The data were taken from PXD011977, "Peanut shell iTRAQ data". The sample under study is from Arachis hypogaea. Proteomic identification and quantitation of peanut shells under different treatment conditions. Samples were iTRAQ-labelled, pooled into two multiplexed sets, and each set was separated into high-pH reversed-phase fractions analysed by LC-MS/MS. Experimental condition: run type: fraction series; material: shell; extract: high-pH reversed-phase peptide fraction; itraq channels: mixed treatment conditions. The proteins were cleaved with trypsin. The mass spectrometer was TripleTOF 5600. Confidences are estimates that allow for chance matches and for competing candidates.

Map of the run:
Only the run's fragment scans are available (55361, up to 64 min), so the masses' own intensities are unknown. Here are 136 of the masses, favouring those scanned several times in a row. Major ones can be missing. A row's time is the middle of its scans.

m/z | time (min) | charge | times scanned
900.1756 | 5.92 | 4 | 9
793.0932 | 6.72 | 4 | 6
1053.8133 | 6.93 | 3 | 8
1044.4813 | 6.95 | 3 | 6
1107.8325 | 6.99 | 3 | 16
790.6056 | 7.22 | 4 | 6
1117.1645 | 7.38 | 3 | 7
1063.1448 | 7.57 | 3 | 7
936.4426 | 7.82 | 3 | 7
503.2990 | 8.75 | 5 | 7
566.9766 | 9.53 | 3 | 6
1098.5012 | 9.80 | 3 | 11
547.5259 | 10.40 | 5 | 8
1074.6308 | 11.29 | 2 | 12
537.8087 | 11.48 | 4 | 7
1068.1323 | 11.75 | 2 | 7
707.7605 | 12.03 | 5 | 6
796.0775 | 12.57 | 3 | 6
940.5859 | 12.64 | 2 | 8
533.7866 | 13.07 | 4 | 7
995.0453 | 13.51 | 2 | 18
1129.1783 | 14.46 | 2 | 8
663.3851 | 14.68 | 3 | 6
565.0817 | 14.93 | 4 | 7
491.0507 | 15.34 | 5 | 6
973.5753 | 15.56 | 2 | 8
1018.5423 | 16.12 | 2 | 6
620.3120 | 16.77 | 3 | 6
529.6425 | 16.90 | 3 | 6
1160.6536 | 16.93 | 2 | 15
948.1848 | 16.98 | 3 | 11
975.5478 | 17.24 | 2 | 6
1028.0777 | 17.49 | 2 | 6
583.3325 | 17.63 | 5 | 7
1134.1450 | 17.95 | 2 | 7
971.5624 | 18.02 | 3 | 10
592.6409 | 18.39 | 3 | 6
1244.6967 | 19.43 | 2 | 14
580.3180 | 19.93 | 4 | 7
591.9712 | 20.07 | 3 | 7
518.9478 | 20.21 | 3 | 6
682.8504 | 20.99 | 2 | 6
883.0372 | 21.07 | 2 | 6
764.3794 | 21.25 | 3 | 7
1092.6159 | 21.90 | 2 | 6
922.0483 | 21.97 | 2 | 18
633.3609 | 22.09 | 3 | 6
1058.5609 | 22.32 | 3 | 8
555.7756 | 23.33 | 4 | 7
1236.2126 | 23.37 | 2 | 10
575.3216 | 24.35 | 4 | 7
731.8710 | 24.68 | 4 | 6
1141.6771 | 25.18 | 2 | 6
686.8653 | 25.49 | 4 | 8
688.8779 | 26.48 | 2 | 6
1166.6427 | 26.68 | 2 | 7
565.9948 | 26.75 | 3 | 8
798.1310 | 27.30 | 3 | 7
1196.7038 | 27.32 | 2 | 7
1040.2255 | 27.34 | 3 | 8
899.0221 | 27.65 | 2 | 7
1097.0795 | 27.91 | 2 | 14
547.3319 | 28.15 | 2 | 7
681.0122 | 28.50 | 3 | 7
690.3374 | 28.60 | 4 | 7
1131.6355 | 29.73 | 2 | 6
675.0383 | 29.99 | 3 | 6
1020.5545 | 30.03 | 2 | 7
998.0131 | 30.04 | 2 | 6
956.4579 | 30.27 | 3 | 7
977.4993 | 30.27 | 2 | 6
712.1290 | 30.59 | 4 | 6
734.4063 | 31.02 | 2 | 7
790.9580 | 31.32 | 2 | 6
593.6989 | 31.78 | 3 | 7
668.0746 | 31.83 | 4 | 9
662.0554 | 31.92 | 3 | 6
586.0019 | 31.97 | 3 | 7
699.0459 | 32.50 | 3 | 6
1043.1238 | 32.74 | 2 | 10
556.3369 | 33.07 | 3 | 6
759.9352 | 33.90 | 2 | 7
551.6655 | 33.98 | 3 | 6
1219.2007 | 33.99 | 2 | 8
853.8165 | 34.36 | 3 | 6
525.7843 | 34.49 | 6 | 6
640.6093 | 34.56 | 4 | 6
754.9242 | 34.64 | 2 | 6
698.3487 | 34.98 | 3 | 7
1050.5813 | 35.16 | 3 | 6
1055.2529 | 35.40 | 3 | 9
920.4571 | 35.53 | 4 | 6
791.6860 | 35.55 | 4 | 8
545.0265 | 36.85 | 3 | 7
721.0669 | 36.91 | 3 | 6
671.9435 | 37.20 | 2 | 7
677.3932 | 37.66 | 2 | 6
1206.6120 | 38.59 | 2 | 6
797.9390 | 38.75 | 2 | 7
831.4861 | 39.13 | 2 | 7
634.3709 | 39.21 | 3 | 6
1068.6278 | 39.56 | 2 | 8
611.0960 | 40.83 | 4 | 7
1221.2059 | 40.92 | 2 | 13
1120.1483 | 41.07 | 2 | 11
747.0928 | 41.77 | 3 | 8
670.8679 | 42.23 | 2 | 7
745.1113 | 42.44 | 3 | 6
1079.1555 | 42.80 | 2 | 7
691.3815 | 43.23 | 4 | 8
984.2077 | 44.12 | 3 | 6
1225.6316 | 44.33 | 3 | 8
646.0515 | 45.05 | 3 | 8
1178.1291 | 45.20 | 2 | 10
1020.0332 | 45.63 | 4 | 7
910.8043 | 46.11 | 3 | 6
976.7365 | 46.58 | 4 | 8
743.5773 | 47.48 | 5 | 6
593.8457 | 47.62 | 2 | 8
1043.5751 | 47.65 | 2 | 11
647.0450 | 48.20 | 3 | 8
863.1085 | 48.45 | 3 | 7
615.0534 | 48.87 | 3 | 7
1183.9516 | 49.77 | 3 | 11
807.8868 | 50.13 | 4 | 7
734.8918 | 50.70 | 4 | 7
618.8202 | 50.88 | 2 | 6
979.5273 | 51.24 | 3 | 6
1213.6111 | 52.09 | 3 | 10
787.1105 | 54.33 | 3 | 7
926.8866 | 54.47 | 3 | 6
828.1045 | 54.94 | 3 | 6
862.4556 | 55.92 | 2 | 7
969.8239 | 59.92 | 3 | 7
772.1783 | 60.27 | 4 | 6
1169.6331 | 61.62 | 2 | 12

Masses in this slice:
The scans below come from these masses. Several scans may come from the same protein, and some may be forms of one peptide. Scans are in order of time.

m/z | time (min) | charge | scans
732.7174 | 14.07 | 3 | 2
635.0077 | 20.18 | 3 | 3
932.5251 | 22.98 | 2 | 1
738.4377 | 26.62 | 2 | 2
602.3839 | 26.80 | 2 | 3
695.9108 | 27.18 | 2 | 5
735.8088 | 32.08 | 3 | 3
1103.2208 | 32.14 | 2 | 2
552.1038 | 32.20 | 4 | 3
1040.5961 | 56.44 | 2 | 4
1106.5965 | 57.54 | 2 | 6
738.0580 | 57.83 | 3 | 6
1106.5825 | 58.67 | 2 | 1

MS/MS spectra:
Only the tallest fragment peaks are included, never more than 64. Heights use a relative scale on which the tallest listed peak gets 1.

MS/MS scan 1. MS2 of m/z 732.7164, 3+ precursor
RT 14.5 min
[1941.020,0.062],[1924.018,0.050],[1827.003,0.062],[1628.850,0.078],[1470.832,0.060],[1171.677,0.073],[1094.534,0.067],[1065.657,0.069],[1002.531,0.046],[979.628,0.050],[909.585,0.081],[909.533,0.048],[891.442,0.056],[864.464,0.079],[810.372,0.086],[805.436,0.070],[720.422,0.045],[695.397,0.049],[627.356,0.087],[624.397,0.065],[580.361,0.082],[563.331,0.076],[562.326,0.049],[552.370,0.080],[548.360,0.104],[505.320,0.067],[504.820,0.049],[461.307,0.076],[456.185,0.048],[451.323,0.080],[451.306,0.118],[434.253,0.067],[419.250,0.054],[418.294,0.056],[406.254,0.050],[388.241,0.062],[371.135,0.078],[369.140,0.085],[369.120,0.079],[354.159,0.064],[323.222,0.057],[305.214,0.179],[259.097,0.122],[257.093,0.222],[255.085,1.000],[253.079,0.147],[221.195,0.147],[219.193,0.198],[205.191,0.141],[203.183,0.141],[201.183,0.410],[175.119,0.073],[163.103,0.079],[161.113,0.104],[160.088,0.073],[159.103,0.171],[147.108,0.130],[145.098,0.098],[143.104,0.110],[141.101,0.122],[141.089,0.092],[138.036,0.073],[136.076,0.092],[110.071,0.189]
Peak annotations:
451.323	y1 +K[+304.2054]
548.360	y2 +P
406.254	b1 +[+304.2054]-T
1094.534	b8
891.442	b6-H2O
110.071	immonium H
305.214	cleaved tag
Peptide: [+304.2054]-TASMDVGQVGFHNPK[+304.2054]
Reliability: 0.25
Not ruled out: something else 0.75
From: NFACT RNA-binding domain-containing protein (Ahy_A10g048133, A0A445B4C9), if the peptide is right

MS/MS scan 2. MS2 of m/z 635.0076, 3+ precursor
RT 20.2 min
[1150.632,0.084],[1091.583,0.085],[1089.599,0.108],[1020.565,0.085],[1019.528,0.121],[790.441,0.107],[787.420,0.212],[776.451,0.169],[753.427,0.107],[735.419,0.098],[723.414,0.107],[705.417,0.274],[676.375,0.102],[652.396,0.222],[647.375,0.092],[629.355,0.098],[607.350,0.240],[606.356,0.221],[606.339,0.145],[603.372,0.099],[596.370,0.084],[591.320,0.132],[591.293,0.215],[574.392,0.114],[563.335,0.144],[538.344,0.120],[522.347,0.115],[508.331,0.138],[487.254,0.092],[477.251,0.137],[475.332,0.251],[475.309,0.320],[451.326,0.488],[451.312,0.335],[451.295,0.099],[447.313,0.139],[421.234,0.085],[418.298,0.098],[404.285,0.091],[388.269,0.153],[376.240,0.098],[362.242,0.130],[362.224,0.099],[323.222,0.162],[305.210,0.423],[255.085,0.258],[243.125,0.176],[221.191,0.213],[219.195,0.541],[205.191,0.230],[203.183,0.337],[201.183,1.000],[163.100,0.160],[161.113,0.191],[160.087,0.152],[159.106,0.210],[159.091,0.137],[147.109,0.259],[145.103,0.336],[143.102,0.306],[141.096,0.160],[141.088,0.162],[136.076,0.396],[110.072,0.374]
Peak annotations:
451.312	y1 +K[+304.2054]
652.396	y3 +SN
753.427	y4 +T
362.224	b1 +[+304.2054]-G
475.309	b2 +L
606.356	b3 +M
705.417	b4 +V
776.451	b5 +A
1019.528	b7 +EN
735.419	y4-H2O
591.293	y8-NH3 2+
447.313	a2
305.210	cleaved tag
Peptide: [+304.2054]-GLMVAENMTSNK[+304.2054]
Reliability: 0.98
From: NFACT RNA-binding domain-containing protein (Ahy_A10g048133, A0A445B4C9)

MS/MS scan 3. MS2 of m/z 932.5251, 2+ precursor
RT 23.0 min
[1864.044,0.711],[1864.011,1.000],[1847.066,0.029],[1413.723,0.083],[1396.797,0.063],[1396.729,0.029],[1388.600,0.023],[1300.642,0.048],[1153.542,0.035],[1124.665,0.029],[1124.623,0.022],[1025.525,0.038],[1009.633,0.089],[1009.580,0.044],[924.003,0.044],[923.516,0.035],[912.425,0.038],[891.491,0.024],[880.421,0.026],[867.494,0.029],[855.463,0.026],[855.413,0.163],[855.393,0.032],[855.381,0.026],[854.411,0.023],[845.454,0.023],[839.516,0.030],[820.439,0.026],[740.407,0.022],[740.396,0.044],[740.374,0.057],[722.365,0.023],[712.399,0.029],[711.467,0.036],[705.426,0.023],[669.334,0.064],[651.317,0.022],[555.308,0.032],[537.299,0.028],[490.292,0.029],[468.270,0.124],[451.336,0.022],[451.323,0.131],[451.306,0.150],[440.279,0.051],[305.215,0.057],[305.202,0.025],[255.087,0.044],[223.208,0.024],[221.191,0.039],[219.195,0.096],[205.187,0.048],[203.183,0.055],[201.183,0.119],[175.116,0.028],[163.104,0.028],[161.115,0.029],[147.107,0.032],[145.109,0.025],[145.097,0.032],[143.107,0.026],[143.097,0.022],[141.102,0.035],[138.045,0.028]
Peak annotations:
451.323	y1 +K[+304.2054]
711.467	y3 +FI
839.516	y4 +Q
1009.633	y6 +GL
1124.665	y7 +N[+0.9840]
1396.797	y10 +SNA
468.270	b1 +[+304.2054]-Y
555.308	b2 +S
740.396	b4 +NA
855.413	b5 +N[+0.9840]
912.425	b6 +G
1025.525	b7 +L
1300.642	b9 +QF
1413.723	b10 +I
537.299	b2-H2O
722.365	b4-H2O
1396.729	b10-NH3
440.279	a1
923.516	prec-H2O 2+
924.003	prec-NH3 2+
1864.044	prec
Peptide: [+304.2054]-YSNAN[+0.9840]GLQFIK[+304.2054]
Reliability: 0.99
From: Photosystem II reaction center Psb28 protein (Ahy_B02g058822, A0A445AFG8)

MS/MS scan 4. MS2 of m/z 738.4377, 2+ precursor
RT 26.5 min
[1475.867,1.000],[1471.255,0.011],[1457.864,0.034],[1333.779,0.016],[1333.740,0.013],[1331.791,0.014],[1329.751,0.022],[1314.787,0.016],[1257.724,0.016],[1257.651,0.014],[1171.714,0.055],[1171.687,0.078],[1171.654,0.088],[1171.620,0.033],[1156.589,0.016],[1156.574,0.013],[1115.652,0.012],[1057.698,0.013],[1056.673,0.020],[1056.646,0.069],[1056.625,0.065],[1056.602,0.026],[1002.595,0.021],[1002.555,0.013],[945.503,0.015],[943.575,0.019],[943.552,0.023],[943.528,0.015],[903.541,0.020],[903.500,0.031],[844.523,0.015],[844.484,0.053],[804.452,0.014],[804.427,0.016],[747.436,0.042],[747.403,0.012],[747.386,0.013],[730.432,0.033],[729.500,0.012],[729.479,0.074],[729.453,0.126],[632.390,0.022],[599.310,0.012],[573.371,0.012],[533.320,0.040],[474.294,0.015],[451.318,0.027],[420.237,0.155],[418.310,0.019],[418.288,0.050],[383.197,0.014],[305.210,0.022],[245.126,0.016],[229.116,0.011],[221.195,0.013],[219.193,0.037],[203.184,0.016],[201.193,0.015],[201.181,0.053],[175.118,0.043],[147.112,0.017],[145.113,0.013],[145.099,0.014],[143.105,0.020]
Peak annotations:
175.118	y1 +R
474.294	y4 +LVS
573.371	y5 +V
729.453	y7 +GV
844.484	y8 +D
943.552	y9 +V
1056.646	y10 +L
420.237	b1 +[+304.2054]-D
533.320	b2 +L
632.390	b3 +V
747.403	b4 +D
804.452	b5 +G
903.500	b6 +V
1002.555	b7 +V
1115.652	b8 +L
245.126	y2-NH3
1475.867	prec
305.210	cleaved tag
Peptide: [+304.2054]-DLVDGVVLVSR
Reliability: 0.99
From: Threonine dehydratase (Ahy_A02g005563, A0A445E735)

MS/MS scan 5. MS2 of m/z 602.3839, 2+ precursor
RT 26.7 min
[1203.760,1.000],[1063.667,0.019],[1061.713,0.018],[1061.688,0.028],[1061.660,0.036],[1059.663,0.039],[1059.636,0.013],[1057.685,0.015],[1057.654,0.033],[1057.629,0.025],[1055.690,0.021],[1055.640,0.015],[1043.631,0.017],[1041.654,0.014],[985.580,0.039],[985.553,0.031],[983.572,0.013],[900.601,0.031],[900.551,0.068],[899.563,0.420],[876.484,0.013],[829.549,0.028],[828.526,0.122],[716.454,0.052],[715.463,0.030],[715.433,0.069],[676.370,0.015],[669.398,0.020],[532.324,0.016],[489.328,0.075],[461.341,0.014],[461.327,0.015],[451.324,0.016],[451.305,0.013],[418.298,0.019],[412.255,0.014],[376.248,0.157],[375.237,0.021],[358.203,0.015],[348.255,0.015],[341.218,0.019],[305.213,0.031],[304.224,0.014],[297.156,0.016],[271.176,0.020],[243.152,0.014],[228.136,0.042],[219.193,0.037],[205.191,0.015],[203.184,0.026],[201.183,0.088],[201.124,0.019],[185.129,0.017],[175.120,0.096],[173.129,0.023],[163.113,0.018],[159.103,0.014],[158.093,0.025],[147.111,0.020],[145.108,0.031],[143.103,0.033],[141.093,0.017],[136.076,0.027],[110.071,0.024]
Peak annotations:
175.120	y1 +R
375.237	y3 +SL
715.433	y6 +LNL
828.526	y7 +I
376.248	b1 +[+304.2054]-A
489.328	b2 +I
716.454	b4 +LN
829.549	b5 +L
158.093	y1-NH3
271.176	y2-NH3
358.203	y3-NH3
899.563	b6-NH3
348.255	a1
461.341	a2
1203.760	prec
341.218	internal ILN
305.213	cleaved tag
Peptide: [+304.2054]-AILNLSLR
Reliability: 0.50
Not ruled out: something else 0.50
From: Glutamine synthetase (Ahy_A04g021317, A0A445DJX1), if the peptide is right

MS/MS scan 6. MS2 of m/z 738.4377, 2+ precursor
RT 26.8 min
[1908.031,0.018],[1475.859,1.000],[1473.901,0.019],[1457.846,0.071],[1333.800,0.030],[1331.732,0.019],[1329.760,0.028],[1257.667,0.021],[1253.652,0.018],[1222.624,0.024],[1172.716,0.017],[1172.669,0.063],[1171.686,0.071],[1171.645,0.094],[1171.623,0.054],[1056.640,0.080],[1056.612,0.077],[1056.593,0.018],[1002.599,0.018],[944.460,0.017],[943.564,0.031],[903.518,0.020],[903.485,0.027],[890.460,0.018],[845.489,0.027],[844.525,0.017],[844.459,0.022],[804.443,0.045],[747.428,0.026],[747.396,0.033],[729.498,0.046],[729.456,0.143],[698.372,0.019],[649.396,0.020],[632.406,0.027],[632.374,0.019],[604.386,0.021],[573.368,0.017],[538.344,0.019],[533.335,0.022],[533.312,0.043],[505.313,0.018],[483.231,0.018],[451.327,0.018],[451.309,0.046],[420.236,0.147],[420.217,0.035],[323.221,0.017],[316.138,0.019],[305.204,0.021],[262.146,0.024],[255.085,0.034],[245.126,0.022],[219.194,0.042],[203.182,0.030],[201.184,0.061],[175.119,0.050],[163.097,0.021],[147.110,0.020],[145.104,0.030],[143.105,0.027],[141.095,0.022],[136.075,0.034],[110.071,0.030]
Same precursor as scan 4 and at about the same time. The peaks in common include scan 4's b1, b5, b6, y1, y5, y7, y9 and y10.
Peak annotations:
175.119	y1 +R
262.146	y2 +S
573.368	y5 +VLV
729.456	y7 +GV
943.564	y9 +VD
1056.640	y10 +L
420.236	b1 +[+304.2054]-D
747.428	b4 +LVD
804.443	b5 +G
903.518	b6 +V
245.126	y2-NH3
604.386	a3
Peptide: [+304.2054]-DLVDGVVLVSR
Reliability: 0.99
From: Threonine dehydratase (Ahy_A02g005563, A0A445E735)

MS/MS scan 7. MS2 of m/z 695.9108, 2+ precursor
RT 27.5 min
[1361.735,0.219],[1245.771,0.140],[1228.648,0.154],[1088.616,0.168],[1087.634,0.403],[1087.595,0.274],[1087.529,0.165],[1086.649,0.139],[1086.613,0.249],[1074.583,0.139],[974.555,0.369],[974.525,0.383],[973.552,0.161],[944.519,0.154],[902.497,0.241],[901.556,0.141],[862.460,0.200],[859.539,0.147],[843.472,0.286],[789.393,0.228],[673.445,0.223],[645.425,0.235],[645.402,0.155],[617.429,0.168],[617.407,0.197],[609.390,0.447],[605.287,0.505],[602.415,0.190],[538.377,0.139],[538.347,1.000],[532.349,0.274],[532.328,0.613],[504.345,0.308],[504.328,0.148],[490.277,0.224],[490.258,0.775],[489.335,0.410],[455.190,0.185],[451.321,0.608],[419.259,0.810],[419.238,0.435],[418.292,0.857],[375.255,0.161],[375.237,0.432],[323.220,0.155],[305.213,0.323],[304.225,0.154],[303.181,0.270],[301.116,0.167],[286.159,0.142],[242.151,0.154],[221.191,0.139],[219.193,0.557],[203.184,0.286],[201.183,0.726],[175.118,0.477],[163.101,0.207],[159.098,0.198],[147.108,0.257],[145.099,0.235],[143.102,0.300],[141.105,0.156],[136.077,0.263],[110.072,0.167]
Peak annotations:
175.118	y1 +R
375.237	y3 +LS
490.258	y4 +D
605.287	y5 +N[+0.9840]
789.393	y7 +AI
902.497	y8 +I
418.292	b1 +[+304.2054]-L
489.335	b2 +A
602.415	b3 +I
673.445	b4 +A
901.556	b6 +IN[+0.9840]
305.213	cleaved tag
Peptide: [+304.2054]-LAIAIN[+0.9840]DLSR
Reliability: 0.99
From: Uncharacterized protein (Ahy_B03g064011, A0A444ZYG1)

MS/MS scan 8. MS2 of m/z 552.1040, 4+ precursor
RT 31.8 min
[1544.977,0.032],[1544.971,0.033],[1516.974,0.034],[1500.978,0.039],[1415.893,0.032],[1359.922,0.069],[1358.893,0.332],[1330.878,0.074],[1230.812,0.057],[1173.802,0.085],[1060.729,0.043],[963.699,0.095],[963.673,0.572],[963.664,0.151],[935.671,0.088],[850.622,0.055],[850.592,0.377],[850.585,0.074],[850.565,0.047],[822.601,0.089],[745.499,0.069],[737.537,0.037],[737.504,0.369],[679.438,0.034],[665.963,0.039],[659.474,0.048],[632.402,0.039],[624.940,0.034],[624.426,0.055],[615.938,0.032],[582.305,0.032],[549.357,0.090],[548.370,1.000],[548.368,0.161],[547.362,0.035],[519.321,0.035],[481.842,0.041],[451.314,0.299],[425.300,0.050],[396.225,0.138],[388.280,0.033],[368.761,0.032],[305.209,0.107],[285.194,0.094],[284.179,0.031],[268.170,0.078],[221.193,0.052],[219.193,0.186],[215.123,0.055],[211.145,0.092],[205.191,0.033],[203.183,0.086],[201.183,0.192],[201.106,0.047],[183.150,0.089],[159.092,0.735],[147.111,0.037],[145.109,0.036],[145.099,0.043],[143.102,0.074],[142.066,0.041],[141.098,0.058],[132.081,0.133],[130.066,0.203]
Peak annotations:
451.314	y1 +K[+304.2054]
548.370	y2 +P
737.504	b1 +[+304.2054]-K[+304.2054]
850.592	b2 +I
963.673	b3 +I
1060.729	b4 +P
1173.802	b5 +L
1230.812	b6 +G
1358.893	b7 +Q
1544.977	b8 +W
822.601	a2
935.671	a3
1516.974	a8
183.150	internal IP-CO
211.145	internal IP
396.225	internal PLGQ
159.092	immonium W
305.209	cleaved tag
Peptide: [+304.2054]-K[+304.2054]IIPLGQWLPK[+304.2054]
Reliability: 0.99
From: Uncharacterized protein (Ahy_B03g064011, A0A444ZYG1)

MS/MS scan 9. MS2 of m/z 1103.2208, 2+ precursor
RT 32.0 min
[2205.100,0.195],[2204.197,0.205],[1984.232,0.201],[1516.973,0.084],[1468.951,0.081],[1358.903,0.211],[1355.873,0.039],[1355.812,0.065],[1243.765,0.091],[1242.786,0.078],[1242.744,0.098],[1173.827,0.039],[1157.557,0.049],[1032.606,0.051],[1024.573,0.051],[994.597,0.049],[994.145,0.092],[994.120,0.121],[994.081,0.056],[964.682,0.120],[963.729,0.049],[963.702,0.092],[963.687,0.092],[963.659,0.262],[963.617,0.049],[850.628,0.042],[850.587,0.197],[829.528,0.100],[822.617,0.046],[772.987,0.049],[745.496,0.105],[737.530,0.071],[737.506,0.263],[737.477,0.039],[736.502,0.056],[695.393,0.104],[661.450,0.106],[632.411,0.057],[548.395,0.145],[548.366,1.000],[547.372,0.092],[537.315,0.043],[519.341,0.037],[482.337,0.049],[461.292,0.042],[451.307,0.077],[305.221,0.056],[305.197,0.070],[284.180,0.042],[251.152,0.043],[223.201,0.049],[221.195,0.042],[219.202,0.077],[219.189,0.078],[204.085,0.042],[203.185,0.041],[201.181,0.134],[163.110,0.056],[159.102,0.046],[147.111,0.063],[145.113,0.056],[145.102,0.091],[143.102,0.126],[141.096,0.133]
The same neutral mass as scan 8, in a different charge state and at about the same time. Shared peaks include that scan's b1, b2, b3, b5, b7 and y2.
Peak annotations:
548.366	y2 +PK[+304.2054]
661.450	y3 +L
1032.606	y6 +GQW
1242.744	y8 +PL
1355.812	y9 +I
737.506	b1 +[+304.2054]-K[+304.2054]
850.587	b2 +I
963.687	b3 +I
1173.827	b5 +PL
1358.903	b7 +GQ
772.987	b8 2+ +W
829.528	b9 2+ +L
Peptide: [+304.2054]-K[+304.2054]IIPLGQWLPK[+304.2054]
Reliability: 0.99
From: Uncharacterized protein (Ahy_B03g064011, A0A444ZYG1)

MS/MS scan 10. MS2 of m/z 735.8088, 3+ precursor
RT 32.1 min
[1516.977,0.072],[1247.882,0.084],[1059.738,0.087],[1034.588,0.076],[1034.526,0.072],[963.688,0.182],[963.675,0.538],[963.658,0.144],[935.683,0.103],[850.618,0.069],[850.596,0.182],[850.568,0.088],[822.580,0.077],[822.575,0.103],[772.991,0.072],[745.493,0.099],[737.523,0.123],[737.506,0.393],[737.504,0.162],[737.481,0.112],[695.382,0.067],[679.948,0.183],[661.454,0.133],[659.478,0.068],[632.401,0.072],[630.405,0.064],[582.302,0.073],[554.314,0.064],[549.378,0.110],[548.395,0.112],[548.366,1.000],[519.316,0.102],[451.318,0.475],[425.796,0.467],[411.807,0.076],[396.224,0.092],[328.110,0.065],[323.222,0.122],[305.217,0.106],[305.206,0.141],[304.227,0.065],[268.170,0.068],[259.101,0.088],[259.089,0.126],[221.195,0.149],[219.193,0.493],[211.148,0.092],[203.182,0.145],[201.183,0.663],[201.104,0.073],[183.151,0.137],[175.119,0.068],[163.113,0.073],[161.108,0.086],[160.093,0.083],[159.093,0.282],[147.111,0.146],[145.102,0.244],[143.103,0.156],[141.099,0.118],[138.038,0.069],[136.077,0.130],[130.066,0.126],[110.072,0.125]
The same neutral mass as scan 8, at another charge and at about the same time. Shared peaks include that scan's b1, b2, b3, y1 and y2.
Peak annotations:
451.318	y1 +K[+304.2054]
548.366	y2 +P
661.454	y3 +L
737.506	b1 +[+304.2054]-K[+304.2054]
850.596	b2 +I
425.796	b2 2+
963.675	b3 +I
679.948	b7 2+
772.991	b8 2+ +W
935.683	a3
396.224	internal PLGQ
582.302	internal PLGQW
695.382	internal PLGQWL
159.093	immonium W
Peptide: [+304.2054]-K[+304.2054]IIPLGQWLPK[+304.2054]
Reliability: 0.99
From: Uncharacterized protein (Ahy_B03g064011, A0A444ZYG1)

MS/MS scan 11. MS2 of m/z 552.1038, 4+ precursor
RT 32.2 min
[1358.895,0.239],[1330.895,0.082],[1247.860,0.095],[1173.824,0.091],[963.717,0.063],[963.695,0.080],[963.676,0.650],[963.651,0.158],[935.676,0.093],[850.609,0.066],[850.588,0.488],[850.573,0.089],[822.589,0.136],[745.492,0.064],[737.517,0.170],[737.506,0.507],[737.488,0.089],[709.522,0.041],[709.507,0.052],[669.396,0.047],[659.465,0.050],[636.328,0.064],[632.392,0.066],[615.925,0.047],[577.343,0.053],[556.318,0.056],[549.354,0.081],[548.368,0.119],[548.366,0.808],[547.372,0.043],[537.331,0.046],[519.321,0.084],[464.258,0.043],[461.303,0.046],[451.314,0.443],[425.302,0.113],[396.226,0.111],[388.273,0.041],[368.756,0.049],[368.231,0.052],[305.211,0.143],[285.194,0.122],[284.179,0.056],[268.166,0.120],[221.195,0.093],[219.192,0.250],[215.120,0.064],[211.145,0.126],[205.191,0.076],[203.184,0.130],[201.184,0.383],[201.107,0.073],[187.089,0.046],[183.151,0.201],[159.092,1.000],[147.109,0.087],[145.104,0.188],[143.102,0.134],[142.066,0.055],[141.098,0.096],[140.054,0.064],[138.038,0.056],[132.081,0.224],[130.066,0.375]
The same precursor as scan 8 and at about the same time. The peaks in common include scan 8's b1, b2, b3, b5, b7, y1 and y2.
Peak annotations:
451.314	y1 +K[+304.2054]
548.368	y2 +P
737.517	b1 +[+304.2054]-K[+304.2054]
850.588	b2 +I
963.676	b3 +I
1173.824	b5 +PL
615.925	b6 2+ +G
1358.895	b7 +Q
709.522	a1
822.589	a2
935.676	a3
1330.895	a7
268.166	internal PLG
396.226	internal PLGQ
159.092	immonium W
305.211	cleaved tag
Peptide: [+304.2054]-K[+304.2054]IIPLGQWLPK[+304.2054]
Reliability: 0.99
From: Uncharacterized protein (Ahy_B03g064011, A0A444ZYG1)

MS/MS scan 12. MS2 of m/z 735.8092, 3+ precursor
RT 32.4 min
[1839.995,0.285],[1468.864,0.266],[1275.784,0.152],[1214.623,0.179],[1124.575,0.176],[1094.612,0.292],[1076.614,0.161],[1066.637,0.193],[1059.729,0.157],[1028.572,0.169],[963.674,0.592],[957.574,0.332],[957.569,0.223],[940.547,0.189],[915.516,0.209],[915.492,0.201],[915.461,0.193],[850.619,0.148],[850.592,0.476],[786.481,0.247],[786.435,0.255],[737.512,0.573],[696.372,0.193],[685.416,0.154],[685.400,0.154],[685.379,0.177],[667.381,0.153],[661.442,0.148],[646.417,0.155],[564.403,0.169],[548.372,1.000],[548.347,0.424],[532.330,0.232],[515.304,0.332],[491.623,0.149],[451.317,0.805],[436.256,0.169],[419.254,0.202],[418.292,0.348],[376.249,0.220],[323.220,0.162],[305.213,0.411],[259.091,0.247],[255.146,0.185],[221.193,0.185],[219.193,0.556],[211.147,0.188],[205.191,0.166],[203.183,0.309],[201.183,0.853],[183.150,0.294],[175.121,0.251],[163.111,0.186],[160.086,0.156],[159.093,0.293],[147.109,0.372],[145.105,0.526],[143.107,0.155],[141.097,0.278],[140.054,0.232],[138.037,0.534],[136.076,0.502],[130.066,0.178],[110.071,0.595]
The same precursor as scan 10 and at about the same time. Shared peaks include scan 10's b1, b2, b3, y1, y2 and y3.
Peak annotations:
451.317	y1 +K[+304.2054]
548.372	y2 +P
661.442	y3 +L
737.512	b1 +[+304.2054]-K[+304.2054]
850.592	b2 +I
963.674	b3 +I
159.093	immonium W
305.213	cleaved tag
Peptide: [+304.2054]-K[+304.2054]IIPLGQWLPK[+304.2054]
Reliability: 0.60
Not ruled out: [+304.2054]-K[+304.2054]LFDK[+304.2054]IPK[+304.2054] 0.35
The evidence is split between these peptides.
From: Uncharacterized protein (Ahy_B03g064011, A0A444ZYG1), if the peptide is right

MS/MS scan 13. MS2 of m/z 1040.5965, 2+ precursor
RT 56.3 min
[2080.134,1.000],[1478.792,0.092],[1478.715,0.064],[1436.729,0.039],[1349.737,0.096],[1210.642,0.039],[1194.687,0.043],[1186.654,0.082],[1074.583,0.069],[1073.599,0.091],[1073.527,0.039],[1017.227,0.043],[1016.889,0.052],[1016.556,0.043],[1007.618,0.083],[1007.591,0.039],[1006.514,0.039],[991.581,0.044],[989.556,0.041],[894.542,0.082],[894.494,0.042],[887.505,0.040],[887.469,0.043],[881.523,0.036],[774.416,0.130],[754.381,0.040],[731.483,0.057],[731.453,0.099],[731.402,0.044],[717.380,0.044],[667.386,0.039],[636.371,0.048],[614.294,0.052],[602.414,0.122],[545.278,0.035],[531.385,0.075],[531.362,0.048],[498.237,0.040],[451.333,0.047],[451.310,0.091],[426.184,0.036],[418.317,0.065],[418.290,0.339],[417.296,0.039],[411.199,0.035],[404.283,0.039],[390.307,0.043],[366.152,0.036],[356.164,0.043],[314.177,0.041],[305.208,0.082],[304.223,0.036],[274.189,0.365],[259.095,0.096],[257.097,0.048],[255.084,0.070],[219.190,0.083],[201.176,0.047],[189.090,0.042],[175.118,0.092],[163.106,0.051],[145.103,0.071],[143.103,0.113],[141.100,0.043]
Peak annotations:
175.118	y1 +R
274.189	y2 +V
717.380	y7
774.416	y8 +G
887.505	y9 +I
1073.599	y10 +W
1186.654	y11 +I
1349.737	y12 +Y
1478.792	y13 +E
418.290	b1 +[+304.2054]-I
531.385	b2 +I
602.414	b3 +A
731.453	b4 +E
894.542	b5 +Y
1007.618	b6 +I
390.307	a1
Peptide: [+304.2054]-IIAEYIWIGGTGIDVR
Reliability: 0.99
From: Glutamine synthetase (Ahy_A04g021317, A0A445DJX1)

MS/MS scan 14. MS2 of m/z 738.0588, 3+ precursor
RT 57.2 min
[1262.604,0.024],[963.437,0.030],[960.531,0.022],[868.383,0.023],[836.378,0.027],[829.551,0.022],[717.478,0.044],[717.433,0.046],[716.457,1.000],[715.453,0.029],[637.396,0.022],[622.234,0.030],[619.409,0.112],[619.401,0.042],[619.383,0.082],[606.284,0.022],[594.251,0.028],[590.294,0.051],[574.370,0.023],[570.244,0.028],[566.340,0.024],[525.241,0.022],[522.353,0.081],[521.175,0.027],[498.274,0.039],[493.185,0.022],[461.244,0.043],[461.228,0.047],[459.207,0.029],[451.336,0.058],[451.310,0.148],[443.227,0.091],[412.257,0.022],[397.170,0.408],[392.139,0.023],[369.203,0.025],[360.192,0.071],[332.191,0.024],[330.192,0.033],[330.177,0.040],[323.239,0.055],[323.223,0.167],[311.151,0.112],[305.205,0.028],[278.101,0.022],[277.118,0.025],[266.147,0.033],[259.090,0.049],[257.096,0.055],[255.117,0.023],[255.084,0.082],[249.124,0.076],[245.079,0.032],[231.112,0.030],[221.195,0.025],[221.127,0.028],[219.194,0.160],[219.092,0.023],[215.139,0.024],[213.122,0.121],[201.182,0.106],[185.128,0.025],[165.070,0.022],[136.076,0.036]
Peak annotations:
451.310	y1 +K[+304.2054]
522.353	y2 +A
619.409	y3 +P
716.457	y4 +P
829.551	y5 +L
213.122	b2 +[+42.0106]-AV
360.192	b3 +F
461.244	b4 +T
443.227	b4-H2O
590.294	b5-H2O
185.128	a2
332.191	a3
215.139	internal IT
221.127	internal FT-CO
231.112	internal FT-H2O
249.124	internal FT
266.147	internal PPA
277.118	internal FE
459.207	internal DEIT
Peptide: [+42.0106]-AVFTFEDEITSTLPPAK[+304.2054]
Reliability: 0.99
From: Bet v I/Major latex protein domain-containing protein (Ahy_B01g055429, A0A445AWB9)

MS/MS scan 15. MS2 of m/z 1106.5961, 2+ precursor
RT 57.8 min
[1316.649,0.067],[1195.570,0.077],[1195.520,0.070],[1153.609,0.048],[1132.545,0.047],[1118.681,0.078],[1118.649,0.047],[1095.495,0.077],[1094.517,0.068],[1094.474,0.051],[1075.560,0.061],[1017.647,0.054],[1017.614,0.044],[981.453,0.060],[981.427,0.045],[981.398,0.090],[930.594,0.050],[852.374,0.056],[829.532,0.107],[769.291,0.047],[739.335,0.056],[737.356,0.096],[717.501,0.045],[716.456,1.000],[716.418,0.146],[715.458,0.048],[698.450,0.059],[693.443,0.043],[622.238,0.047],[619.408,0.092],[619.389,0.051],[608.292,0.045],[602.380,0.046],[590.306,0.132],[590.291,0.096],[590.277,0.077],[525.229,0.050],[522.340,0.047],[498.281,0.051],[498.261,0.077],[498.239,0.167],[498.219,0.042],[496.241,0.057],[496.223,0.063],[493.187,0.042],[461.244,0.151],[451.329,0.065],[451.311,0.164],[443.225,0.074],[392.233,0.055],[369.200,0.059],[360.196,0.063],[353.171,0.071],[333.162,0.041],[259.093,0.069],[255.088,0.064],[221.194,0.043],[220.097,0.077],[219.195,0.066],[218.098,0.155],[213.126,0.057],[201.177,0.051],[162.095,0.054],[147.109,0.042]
The same neutral mass as scan 14, in a different charge state. The peaks in common include scan 14's b2, b3, b4, y1, y3, y4 and y5.
Peak annotations:
451.311	y1 +K[+304.2054]
619.408	y3 +PA
716.456	y4 +P
829.532	y5 +L
930.594	y6 +T
1017.614	y7 +S
1118.681	y8 +T
213.126	b2 +[+42.0106]-AV
360.196	b3 +F
461.244	b4 +T
737.356	b6 +FE
852.374	b7 +D
981.427	b8 +E
1094.517	b9 +I
1195.570	b10 +T
602.380	y3-NH3
443.225	b4-H2O
590.291	b5-H2O
Peptide: [+42.0106]-AVFTFEDEITSTLPPAK[+304.2054]
Reliability: 0.99
From: Bet v I/Major latex protein domain-containing protein (Ahy_B01g055429, A0A445AWB9)

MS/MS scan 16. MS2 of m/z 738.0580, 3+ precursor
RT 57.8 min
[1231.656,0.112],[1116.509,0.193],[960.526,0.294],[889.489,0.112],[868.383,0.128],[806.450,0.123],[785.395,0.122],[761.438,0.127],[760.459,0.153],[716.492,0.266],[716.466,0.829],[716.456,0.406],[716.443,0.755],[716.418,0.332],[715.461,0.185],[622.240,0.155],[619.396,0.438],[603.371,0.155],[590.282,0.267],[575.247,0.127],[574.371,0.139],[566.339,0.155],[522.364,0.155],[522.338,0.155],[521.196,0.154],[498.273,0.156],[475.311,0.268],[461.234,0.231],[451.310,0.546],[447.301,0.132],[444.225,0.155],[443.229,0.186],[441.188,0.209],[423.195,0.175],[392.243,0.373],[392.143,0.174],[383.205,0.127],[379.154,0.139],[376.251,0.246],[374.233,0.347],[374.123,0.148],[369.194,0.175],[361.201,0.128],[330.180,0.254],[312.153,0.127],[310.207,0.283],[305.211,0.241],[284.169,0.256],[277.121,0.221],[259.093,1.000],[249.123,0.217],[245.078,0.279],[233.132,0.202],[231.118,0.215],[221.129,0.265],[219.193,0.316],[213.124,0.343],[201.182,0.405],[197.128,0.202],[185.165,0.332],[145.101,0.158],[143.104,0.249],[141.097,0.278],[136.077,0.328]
The same precursor as scan 14. The peaks in common include scan 14's b2, b4, y1, y2, y3 and y4.
Peak annotations:
451.310	y1 +K[+304.2054]
522.364	y2 +A
619.396	y3 +P
310.207	y3 2+
716.456	y4 +P
213.124	b2 +[+42.0106]-AV
461.234	b4 +FT
443.229	b4-H2O
590.282	b5-H2O
305.211	cleaved tag
Peptide: [+42.0106]-AVFTFEDEITSTLPPAK[+304.2054]
Reliability: 0.90
From: Bet v I/Major latex protein domain-containing protein (Ahy_B01g055429, A0A445AWB9)

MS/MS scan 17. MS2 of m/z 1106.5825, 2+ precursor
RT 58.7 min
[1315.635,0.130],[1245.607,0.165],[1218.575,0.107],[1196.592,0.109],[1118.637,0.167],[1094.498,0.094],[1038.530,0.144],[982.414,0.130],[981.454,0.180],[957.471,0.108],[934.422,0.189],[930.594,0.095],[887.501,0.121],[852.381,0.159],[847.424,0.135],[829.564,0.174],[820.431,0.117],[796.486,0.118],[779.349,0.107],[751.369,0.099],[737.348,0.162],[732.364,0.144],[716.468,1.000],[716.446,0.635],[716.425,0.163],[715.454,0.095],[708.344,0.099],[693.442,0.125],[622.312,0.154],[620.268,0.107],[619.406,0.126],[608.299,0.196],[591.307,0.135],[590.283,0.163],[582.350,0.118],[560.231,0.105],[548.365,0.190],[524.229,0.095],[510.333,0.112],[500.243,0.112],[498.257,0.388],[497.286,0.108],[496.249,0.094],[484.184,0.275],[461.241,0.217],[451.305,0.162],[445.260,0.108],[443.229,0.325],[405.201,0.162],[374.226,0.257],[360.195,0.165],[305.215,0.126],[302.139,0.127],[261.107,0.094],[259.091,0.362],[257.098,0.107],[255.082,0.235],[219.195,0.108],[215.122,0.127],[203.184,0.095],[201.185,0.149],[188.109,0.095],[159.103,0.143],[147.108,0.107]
The same neutral mass as scan 16, at another charge. Recurring here: scan 16's b4, y3 and y4.
Peak annotations:
619.406	y3 +PAK[+304.2054]
716.468	y4 +P
930.594	y6 +TL
360.195	b3 +[+42.0106]-AVF
461.241	b4 +T
608.299	b5 +F
737.348	b6 +E
852.381	b7 +D
1094.498	b9 +EI
443.229	b4-H2O
305.215	cleaved tag
Peptide: [+42.0106]-AVFTFEDEITSTLPPAK[+304.2054]
Reliability: 0.99
From: Bet v I/Major latex protein domain-containing protein (Ahy_B01g055429, A0A445AWB9)

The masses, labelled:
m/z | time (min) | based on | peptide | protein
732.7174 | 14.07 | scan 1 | [+304.2054]-TASMDVGQVGFHNPK[+304.2054] (only a guess) | NFACT RNA-binding domain-containing protein (A0A445B4C9), if the peptide is right
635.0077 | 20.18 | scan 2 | [+304.2054]-GLMVAENMTSNK[+304.2054] | NFACT RNA-binding domain-containing protein (A0A445B4C9)
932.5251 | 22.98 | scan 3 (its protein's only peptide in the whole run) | [+304.2054]-YSNAN[+0.9840]GLQFIK[+304.2054] | Photosystem II reaction center Psb28 protein (A0A445AFG8) (rests on one peptide)
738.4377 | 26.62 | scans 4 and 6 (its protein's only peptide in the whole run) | [+304.2054]-DLVDGVVLVSR | Threonine dehydratase (A0A445E735) (rests on one peptide)
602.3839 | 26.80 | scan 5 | [+304.2054]-AILNLSLR (uncertain) | Glutamine synthetase (A0A445DJX1), if the peptide is right
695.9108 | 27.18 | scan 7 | [+304.2054]-LAIAIN[+0.9840]DLSR | Uncharacterized protein (A0A444ZYG1)
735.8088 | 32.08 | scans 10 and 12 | [+304.2054]-K[+304.2054]IIPLGQWLPK[+304.2054] | Uncharacterized protein (A0A444ZYG1)
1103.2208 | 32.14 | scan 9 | [+304.2054]-K[+304.2054]IIPLGQWLPK[+304.2054] | Uncharacterized protein (A0A444ZYG1)
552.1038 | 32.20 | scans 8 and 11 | [+304.2054]-K[+304.2054]IIPLGQWLPK[+304.2054] | Uncharacterized protein (A0A444ZYG1)
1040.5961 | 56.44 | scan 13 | [+304.2054]-IIAEYIWIGGTGIDVR | Glutamine synthetase (A0A445DJX1)
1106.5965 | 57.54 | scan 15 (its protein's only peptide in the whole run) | [+42.0106]-AVFTFEDEITSTLPPAK[+304.2054] | Bet v I/Major latex protein domain-containing protein (A0A445AWB9) (rests on one peptide)
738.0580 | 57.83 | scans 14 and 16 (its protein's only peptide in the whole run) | [+42.0106]-AVFTFEDEITSTLPPAK[+304.2054] | Bet v I/Major latex protein domain-containing protein (A0A445AWB9) (rests on one peptide)
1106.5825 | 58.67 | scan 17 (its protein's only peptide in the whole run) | [+42.0106]-AVFTFEDEITSTLPPAK[+304.2054] | Bet v I/Major latex protein domain-containing protein (A0A445AWB9) (rests on one peptide)

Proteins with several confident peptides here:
- Scans 7, 8, 9, 10 and 11: 2 peptides of Uncharacterized protein (Ahy_B03g064011, A0A444ZYG1). These scans cover residues 60-70 and 219-228 of its 255 residues. Scan 12 may belong here too.